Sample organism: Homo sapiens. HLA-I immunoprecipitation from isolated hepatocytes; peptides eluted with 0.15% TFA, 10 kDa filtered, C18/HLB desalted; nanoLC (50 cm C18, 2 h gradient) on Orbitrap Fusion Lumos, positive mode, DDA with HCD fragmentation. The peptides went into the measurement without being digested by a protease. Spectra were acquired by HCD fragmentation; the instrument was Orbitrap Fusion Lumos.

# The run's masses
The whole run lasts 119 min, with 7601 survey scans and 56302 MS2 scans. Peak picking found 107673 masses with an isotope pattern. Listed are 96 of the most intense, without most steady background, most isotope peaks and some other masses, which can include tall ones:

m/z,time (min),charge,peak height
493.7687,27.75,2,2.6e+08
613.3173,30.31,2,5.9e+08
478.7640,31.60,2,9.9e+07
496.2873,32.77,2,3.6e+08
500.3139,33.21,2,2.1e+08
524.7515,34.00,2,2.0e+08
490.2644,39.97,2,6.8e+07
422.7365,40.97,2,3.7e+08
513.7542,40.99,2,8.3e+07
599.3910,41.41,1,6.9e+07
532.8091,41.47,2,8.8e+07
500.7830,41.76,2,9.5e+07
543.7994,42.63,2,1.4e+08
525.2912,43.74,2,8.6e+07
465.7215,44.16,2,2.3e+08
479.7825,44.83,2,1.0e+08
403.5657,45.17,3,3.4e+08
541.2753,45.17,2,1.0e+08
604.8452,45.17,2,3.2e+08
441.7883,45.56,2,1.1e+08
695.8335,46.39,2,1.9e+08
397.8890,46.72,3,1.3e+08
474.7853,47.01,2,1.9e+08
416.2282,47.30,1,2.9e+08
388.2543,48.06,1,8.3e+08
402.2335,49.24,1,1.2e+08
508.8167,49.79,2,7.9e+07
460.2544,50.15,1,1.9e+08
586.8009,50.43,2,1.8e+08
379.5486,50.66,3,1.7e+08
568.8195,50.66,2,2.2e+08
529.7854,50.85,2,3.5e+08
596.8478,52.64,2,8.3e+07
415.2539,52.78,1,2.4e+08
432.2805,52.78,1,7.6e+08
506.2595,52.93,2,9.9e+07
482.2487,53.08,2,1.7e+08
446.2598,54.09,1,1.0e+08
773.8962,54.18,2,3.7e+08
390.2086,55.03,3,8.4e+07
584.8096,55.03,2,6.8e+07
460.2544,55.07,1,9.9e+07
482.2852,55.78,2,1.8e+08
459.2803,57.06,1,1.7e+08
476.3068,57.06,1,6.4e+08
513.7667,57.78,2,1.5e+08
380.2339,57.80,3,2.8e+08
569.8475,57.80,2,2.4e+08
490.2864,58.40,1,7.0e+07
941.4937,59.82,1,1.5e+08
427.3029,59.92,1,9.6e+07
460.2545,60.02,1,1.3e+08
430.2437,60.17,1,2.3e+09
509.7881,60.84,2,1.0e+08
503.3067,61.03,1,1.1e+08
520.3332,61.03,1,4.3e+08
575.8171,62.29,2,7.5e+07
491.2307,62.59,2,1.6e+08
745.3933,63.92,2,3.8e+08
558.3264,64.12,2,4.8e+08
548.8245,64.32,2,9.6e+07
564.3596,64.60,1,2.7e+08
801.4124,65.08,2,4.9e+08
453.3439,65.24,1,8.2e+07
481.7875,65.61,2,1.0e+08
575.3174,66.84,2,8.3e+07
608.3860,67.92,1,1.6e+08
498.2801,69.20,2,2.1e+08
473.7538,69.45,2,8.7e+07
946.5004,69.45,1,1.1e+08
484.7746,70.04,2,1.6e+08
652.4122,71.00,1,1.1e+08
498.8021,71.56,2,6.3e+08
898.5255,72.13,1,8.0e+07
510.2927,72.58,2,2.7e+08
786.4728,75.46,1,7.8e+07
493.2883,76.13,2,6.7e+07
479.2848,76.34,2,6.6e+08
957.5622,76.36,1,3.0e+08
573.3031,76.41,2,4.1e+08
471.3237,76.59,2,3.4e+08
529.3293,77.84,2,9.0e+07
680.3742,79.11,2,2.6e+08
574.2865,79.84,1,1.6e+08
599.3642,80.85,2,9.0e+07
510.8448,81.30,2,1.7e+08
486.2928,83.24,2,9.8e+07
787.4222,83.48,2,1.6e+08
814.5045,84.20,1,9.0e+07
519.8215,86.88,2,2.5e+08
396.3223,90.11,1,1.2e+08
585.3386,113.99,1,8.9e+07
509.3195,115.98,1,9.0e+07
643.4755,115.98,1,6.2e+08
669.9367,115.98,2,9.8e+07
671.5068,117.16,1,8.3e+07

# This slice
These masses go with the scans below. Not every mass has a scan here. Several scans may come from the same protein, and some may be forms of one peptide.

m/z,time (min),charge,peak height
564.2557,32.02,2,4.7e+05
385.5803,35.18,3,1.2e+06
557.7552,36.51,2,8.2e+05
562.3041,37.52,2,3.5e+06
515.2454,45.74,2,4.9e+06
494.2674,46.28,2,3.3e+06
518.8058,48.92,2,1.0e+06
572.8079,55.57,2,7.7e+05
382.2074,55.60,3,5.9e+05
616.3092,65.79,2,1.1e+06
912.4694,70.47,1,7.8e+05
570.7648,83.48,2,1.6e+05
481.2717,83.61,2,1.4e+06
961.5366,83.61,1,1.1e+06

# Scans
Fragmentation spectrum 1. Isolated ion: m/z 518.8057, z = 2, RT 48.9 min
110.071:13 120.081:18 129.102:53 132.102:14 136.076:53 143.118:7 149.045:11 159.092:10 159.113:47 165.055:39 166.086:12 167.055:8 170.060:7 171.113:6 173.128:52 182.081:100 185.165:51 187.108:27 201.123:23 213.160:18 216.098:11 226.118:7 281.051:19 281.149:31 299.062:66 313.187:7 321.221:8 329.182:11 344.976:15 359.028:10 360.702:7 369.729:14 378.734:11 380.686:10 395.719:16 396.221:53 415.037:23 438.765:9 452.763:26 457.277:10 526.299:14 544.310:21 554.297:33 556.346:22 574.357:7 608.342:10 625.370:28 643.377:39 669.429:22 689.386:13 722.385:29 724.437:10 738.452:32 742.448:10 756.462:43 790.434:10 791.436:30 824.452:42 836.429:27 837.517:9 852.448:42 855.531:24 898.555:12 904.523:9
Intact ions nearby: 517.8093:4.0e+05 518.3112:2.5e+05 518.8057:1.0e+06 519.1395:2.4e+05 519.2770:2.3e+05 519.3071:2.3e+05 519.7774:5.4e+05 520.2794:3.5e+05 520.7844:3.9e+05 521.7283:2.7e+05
Interpretation: LVKSQISVY (prob. 99%)
Fragment ions:
mz,ion
182.081,y1 +Y
281.149,y2 +V
824.452,y7
213.160,b2 +LV
556.346,b5 +KSQ
669.429,b6 +I
756.462,b7 +S
378.734,b7 2+
855.531,b8 +V
738.452,b7-H2O
369.729,b7-H2O 2+
837.517,b8-H2O
185.165,a2
329.182,internal-SQI
457.277,internal-KSQI
136.076,imm(Y)

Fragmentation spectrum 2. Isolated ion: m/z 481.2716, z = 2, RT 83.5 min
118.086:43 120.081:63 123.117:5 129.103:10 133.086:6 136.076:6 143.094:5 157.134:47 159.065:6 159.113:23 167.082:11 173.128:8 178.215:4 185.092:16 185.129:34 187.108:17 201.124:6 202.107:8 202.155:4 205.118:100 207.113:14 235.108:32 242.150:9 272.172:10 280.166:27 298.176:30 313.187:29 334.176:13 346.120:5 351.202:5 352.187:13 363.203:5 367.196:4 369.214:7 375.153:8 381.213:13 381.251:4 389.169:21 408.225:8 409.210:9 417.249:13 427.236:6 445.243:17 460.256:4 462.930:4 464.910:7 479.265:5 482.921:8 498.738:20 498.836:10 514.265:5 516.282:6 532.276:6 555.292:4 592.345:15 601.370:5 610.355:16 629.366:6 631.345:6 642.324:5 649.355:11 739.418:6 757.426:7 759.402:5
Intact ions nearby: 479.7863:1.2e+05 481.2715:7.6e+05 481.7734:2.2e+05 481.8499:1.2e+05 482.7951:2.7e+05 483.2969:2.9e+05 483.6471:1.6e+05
Interpretation: ALQPSIFSV (prob. 99%)
Fragment ions:
mz,ion
118.086,y1 +V
205.118,y2 +S
352.187,y3 +F
649.355,y6 +PSI
185.129,b2 +AL
313.187,b3 +Q
610.355,b6 +PSI
757.426,b7 +F
187.108,y2-H2O
334.176,y3-H2O
631.345,y6-H2O
759.402,y7-H2O
479.265,b5-H2O
592.345,b6-H2O
739.418,b7-H2O
157.134,a2
167.082,internal-PS-H2O
173.128,internal-SI-CO
185.092,internal-PS
201.124,internal-SI
207.113,internal-FS-CO
235.108,internal-FS
242.150,internal-LQ
280.166,internal-PSI-H2O
298.176,internal-PSI
445.243,internal-PSIF
532.276,internal-PSIFS
120.081,imm(F)

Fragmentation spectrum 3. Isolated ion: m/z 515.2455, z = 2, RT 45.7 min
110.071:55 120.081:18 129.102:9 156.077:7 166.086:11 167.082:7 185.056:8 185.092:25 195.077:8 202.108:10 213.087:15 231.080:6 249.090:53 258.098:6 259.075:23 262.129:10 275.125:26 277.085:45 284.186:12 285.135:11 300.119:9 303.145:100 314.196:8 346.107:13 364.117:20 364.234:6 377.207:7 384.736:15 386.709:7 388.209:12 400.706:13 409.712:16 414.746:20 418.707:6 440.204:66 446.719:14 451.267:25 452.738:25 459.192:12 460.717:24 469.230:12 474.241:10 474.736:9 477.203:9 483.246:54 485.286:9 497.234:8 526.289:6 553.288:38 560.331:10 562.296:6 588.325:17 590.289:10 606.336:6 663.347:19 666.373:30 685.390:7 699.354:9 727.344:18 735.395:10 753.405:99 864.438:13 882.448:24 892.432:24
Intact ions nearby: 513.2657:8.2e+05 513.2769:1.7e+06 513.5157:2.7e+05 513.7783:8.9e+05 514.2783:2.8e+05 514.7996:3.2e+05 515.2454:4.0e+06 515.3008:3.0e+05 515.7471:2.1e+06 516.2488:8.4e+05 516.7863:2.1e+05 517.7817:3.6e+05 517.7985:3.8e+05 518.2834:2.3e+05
Interpretation: M[Oxidation]ESLIHHF (prob. 99%)
Fragment ions:
mz,ion
166.086,y1 +F
303.145,y2 +H
440.204,y3 +H
553.288,y4 +I
666.373,y5 +L
753.405,y6 +S
377.207,y6 2+
882.448,y7 +E
277.085,b2 +M[Oxidation]E
364.117,b3 +S
477.203,b4 +L
590.289,b5 +I
727.344,b6 +H
285.135,y2-H2O
735.395,y6-H2O
864.438,y7-H2O
213.087,b2-CH4SO
259.075,b2-H2O
300.119,b3-CH4SO
346.107,b3-H2O
459.192,b4-H2O
526.289,b5-CH4SO
663.347,b6-CH4SO
249.090,a2
699.354,a6
483.246,p-CH4SO 2+
275.125,internal-HH
364.234,internal-LIH
388.209,internal-IHH
451.267,internal-SLIH
110.071,imm(H)
120.081,imm(F)

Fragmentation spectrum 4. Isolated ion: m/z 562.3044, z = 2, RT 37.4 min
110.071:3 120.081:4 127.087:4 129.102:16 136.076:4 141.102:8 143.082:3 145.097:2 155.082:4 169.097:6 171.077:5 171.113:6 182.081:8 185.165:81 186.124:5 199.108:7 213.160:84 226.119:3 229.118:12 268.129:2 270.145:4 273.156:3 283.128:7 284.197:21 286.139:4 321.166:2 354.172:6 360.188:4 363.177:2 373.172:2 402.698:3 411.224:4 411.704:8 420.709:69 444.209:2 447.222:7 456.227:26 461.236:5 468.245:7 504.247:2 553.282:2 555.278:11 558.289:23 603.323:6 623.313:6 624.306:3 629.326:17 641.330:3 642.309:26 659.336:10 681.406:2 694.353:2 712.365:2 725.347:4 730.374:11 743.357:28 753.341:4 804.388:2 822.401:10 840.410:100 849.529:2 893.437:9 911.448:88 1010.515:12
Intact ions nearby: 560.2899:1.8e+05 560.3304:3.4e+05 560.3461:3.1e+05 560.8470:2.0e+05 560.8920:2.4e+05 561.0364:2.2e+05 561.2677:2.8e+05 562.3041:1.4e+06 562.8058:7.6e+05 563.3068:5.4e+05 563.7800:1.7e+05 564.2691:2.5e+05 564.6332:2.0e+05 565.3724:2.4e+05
Interpretation: IVAPTSSGKTY (prob. 99%)
Fragment ions:
mz,ion
182.081,y1 +Y
283.128,y2 +T
411.224,y3 +K
468.245,y4 +G
555.278,y5 +S
642.309,y6 +S
743.357,y7 +T
840.410,y8 +P
420.709,y8 2+
911.448,y9 +A
456.227,y9 2+
1010.515,y10 +V
213.160,b2 +IV
284.197,b3 +A
725.347,y7-H2O
363.177,y7-H2O 2+
822.401,y8-H2O
411.704,y8-H2O 2+
893.437,y9-H2O
447.222,y9-H2O 2+
185.165,a2
141.102,internal-AP-CO
169.097,internal-AP
171.113,internal-VA
186.124,internal-GK
199.108,internal-PT
268.129,internal-PTS-H2O
270.145,internal-APT
273.156,internal-SGK
286.139,internal-PTS
360.188,internal-SSGK
373.172,internal-PTSS
558.289,internal-PTSSGK
136.076,imm(Y)

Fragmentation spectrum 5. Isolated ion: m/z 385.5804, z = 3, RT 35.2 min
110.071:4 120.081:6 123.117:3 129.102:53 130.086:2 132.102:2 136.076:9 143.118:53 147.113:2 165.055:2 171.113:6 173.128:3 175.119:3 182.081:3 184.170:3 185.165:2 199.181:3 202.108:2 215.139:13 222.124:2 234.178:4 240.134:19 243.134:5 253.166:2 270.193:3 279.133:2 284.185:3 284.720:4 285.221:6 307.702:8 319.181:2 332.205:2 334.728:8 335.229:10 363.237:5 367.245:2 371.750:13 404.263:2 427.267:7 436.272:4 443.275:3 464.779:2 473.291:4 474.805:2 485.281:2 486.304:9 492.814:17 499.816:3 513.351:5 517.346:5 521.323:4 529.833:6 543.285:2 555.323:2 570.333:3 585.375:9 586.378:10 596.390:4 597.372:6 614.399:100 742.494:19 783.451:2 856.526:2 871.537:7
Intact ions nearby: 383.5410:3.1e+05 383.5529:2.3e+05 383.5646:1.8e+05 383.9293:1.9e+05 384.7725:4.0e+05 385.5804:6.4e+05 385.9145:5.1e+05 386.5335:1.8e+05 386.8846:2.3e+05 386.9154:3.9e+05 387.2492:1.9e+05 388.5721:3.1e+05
Interpretation: GLLEKPLRTK (prob. 99%)
Fragment ions:
mz,ion
147.113,y1 +K
404.263,y3 +RT
517.346,y4 +L
614.399,y5 +P
307.702,y5 2+
742.494,y6 +K
371.750,y6 2+
871.537,y7 +E
436.272,y7 2+
492.814,y8 2+ +L
171.113,b2 +GL
129.102,y1-H2O
130.086,y1-NH3
596.390,y5-H2O
597.372,y5-NH3
363.237,y6-NH3 2+
427.267,y7-H2O 2+
143.118,a2
215.139,internal-LE-CO
243.134,internal-LE
270.193,internal-LR
367.245,internal-PLR

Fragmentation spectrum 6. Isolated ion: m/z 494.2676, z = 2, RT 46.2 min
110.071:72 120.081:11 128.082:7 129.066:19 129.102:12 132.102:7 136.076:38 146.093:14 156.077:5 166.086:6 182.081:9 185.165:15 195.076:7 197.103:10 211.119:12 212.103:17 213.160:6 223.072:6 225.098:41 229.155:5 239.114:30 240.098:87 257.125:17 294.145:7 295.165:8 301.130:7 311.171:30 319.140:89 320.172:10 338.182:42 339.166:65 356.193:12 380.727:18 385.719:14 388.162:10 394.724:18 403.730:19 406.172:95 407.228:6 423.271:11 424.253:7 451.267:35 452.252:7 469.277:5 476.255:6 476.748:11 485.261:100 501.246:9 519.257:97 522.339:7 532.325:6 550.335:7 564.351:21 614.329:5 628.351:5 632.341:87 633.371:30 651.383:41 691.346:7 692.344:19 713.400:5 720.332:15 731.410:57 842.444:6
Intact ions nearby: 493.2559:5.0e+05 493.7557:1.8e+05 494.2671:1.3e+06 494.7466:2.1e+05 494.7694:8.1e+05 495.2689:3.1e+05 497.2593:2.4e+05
Interpretation: QQVIISHY (prob. 90%)
Fragment ions:
mz,ion
182.081,y1 +Y
319.140,y2 +H
406.172,y3 +S
519.257,y4 +I
632.341,y5 +I
731.410,y6 +V
257.125,b2 +QQ
356.193,b3 +V
469.277,b4 +I
403.730,b7 2+ +ISH
301.130,y2-H2O
388.162,y3-H2O
501.246,y4-H2O
614.329,y5-H2O
713.400,y6-H2O
842.444,y7-NH3
239.114,b2-H2O
240.098,b2-NH3
338.182,b3-H2O
339.166,b3-NH3
451.267,b4-H2O
452.252,b4-NH3
564.351,b5-H2O
651.383,b6-H2O
394.724,b7-H2O 2+
485.261,p-H2O 2+
185.165,internal-VI-CO
197.103,internal-SH-CO
213.160,internal-VI
225.098,internal-SH
110.071,imm(H)
136.076,imm(Y)

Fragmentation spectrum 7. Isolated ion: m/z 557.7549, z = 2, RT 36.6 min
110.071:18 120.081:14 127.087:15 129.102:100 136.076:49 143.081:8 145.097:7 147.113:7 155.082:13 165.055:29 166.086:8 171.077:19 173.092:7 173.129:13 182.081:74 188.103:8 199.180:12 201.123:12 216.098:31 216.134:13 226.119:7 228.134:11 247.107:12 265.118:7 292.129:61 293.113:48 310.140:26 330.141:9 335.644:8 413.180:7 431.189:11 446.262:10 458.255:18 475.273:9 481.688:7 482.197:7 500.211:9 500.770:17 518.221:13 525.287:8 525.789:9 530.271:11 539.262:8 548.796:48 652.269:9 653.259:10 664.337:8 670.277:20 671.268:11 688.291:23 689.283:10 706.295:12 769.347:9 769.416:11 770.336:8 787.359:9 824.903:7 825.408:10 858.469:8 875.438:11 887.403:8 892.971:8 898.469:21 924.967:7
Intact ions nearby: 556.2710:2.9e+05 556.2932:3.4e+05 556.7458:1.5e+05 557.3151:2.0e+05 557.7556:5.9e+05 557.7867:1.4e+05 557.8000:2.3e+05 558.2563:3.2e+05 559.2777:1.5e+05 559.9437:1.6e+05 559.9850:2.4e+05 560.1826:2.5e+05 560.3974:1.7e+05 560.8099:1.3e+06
Interpretation: SQNTSSTVQY (prob. 99%)
Fragment ions:
mz,ion
182.081,y1 +Y
310.140,y2 +Q
216.098,b2 +SQ
330.141,b3 +N
431.189,b4 +T
518.221,b5 +S
706.295,b7 +ST
292.129,y2-H2O
293.113,y2-NH3
413.180,b4-H2O
500.211,b5-H2O
688.291,b7-H2O
787.359,b8-H2O
188.103,a2
136.076,imm(Y)

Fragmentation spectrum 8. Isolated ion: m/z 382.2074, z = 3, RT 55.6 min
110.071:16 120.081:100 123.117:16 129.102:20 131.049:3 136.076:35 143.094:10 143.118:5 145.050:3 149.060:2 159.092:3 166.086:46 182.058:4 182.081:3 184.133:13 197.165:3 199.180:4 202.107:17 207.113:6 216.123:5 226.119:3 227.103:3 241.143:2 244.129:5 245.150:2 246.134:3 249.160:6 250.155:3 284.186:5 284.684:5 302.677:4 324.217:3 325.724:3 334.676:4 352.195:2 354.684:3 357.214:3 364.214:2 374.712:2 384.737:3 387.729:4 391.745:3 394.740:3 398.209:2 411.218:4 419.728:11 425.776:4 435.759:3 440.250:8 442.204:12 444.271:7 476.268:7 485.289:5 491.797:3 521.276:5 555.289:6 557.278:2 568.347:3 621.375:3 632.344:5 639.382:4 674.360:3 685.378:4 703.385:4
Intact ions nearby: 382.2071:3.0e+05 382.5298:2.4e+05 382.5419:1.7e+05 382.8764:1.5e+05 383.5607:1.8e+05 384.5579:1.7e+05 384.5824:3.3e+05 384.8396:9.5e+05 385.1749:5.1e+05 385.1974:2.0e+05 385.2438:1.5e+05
Interpretation: KDLM[Oxidation]KAYLF (prob. 99%)
Fragment ions:
mz,ion
166.086,y1 +F
244.129,b2 +KD
357.214,b3 +L
632.344,b5 +M[Oxidation]K
703.385,b6 +A
352.195,b6 2+
226.119,b2-H2O
227.103,b2-NH3
440.250,b4-CH4SO
568.347,b5-CH4SO
639.382,b6-CH4SO
685.378,b6-H2O
120.081,imm(F)
136.076,imm(Y)

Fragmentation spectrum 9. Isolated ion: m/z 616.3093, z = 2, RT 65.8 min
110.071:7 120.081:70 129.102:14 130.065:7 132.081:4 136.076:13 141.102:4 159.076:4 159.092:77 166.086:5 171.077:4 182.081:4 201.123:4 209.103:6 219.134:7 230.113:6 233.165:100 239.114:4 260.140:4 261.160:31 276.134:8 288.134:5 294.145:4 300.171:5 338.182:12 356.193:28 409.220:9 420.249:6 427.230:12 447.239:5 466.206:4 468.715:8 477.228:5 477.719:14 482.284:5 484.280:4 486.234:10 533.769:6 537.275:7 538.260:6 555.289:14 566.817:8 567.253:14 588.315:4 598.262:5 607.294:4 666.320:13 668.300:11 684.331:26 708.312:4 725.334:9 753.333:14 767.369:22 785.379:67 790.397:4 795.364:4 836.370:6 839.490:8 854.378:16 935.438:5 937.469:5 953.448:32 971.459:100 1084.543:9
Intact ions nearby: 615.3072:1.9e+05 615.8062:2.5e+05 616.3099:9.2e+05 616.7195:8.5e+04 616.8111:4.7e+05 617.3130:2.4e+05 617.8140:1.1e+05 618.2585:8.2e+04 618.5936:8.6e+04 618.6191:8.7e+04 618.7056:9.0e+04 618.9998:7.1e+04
Interpretation: FLWTEQAHTV (prob. 99%)
Fragment ions:
mz,ion
219.134,y2 +TV
356.193,y3 +H
427.230,y4 +A
555.289,y5 +Q
684.331,y6 +E
785.379,y7 +T
971.459,y8 +W
486.234,y8 2+
1084.543,y9 +L
261.160,b2 +FL
447.239,b3 +W
201.123,y2-H2O
338.182,y3-H2O
409.220,y4-H2O
537.275,y5-H2O
538.260,y5-NH3
666.320,y6-H2O
767.369,y7-H2O
953.448,y8-H2O
477.228,y8-H2O 2+
477.719,y8-NH3 2+
533.769,y9-H2O 2+
233.165,a2
209.103,internal-AH
239.114,internal-HT
260.140,internal-WT-CO
288.134,internal-WT
300.171,internal-LW
466.206,internal-EQAH
110.071,imm(H)
120.081,imm(F)
159.092,imm(W)

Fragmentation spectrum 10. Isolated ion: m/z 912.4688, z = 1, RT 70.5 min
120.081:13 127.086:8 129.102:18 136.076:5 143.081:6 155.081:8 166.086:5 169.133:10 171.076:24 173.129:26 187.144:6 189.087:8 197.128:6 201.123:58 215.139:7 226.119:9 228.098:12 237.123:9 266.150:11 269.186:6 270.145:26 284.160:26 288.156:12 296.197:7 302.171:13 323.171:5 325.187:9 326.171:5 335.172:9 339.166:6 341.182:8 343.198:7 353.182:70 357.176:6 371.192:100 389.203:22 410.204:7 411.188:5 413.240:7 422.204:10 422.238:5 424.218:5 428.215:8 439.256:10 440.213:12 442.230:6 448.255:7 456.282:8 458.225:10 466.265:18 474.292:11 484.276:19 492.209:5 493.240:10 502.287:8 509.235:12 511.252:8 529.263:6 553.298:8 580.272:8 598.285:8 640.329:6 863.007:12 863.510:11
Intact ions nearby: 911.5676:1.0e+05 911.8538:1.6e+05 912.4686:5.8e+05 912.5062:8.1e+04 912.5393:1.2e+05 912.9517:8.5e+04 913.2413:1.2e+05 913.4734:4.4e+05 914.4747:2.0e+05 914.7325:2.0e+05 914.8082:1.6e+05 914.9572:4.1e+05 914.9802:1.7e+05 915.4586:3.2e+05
Interpretation: SLSTISSAF (prob. 98%)
Fragment ions:
mz,ion
166.086,y1 +F
237.123,y2 +A
411.188,y4 +SS
201.123,b2 +SL
288.156,b3 +S
389.203,b4 +T
502.287,b5 +I
371.192,b4-H2O
484.276,b5-H2O
173.129,a2
474.292,a5
284.160,internal-LST-H2O
302.171,internal-LST
120.081,imm(F)

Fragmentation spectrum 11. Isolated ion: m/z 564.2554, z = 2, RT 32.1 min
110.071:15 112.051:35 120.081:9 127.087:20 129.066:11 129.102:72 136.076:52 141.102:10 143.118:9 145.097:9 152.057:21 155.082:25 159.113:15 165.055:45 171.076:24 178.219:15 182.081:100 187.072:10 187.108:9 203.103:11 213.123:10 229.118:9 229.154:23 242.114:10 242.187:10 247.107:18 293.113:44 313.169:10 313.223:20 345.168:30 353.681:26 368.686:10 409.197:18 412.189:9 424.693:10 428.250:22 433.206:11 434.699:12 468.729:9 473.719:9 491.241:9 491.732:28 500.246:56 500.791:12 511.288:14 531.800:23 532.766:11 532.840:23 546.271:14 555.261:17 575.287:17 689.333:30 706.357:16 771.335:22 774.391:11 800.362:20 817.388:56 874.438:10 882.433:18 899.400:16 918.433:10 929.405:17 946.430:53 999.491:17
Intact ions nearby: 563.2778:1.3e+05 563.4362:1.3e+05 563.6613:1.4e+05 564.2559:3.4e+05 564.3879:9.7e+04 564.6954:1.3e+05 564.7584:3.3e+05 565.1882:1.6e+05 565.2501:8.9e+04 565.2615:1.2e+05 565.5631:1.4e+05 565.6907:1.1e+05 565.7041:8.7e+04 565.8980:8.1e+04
Interpretation: KLADM[Oxidation]NQEY (prob. 99%)
Fragment ions:
mz,ion
182.081,y1 +Y
242.187,b2 +KL
313.223,b3 +A
428.250,b4 +D
575.287,b5 +M[Oxidation]
689.333,b6 +N
345.168,b6 2+
817.388,b7 +Q
409.197,b7 2+
946.430,b8 +E
473.719,b8 2+
293.113,y2-H2O
511.288,b5-CH4SO
800.362,b7-NH3
882.433,b8-CH4SO
929.405,b8-NH3
918.433,a8
136.076,imm(Y)

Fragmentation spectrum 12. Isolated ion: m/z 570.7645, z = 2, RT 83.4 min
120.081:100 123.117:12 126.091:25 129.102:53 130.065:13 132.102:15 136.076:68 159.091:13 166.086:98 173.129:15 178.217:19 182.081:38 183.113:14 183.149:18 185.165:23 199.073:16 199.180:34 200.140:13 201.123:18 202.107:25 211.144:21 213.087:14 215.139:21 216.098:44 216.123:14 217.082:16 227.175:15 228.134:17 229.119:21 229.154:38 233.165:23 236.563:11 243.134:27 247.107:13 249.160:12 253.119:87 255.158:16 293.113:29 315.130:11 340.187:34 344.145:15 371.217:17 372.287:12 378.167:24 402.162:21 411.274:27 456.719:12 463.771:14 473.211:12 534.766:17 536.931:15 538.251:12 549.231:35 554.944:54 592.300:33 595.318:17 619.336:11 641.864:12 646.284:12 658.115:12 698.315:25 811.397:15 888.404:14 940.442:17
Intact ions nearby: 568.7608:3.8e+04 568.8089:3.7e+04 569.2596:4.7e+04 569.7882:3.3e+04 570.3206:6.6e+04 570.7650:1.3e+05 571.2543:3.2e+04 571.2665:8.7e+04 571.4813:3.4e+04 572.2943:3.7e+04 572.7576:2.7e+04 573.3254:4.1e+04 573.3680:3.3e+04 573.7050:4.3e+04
Interpretation: SQADFPLESF (prob. 99%)
Fragment ions:
mz,ion
166.086,y1 +F
253.119,y2 +S
592.300,y5 +PLE
216.098,b2 +SQ
402.162,b4 +AD
549.231,b5 +F
646.284,b6 +P
888.404,b8 +LE
199.073,b2-NH3
315.130,internal-QAD
340.187,internal-PLE
120.081,imm(F)

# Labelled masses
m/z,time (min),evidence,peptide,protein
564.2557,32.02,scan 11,KLADM[Oxidation]NQEY,DDX60
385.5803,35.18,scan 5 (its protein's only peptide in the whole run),GLLEKPLRTK,EVC (rests on one peptide)
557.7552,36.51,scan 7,SQNTSSTVQY,IL6ST
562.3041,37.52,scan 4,IVAPTSSGKTY,DDX60 (or a close relative)
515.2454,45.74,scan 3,M[Oxidation]ESLIHHF,NDUFS2
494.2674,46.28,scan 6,QQVIISHY,SLC2A2
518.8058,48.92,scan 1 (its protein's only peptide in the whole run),LVKSQISVY,NOL11 (rests on one peptide)
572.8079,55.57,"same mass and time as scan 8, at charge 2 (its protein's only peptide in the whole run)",KDLM[Oxidation]KAYLF,TXNDC16 (rests on one peptide)
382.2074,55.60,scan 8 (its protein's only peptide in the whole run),KDLM[Oxidation]KAYLF,TXNDC16 (rests on one peptide)
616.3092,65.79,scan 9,FLWTEQAHTV,LEPR
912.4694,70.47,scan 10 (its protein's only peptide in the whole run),SLSTISSAF,SLC5A6 (rests on one peptide)
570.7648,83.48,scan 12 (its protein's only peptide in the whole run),SQADFPLESF,ATG4D (rests on one peptide)
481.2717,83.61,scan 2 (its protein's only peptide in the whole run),ALQPSIFSV,SLC51A (rests on one peptide)
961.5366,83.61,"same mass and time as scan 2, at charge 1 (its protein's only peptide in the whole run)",ALQPSIFSV,SLC51A (rests on one peptide)

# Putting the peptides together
- Scans 4 and 11: 2 peptides of Probable ATP-dependent RNA helicase DDX60 (DDX60, Q8IY21). These scans cover residues 783-793 and 1545-1553 of its 1712 residues. 1 of the peptides could also come from a close relative.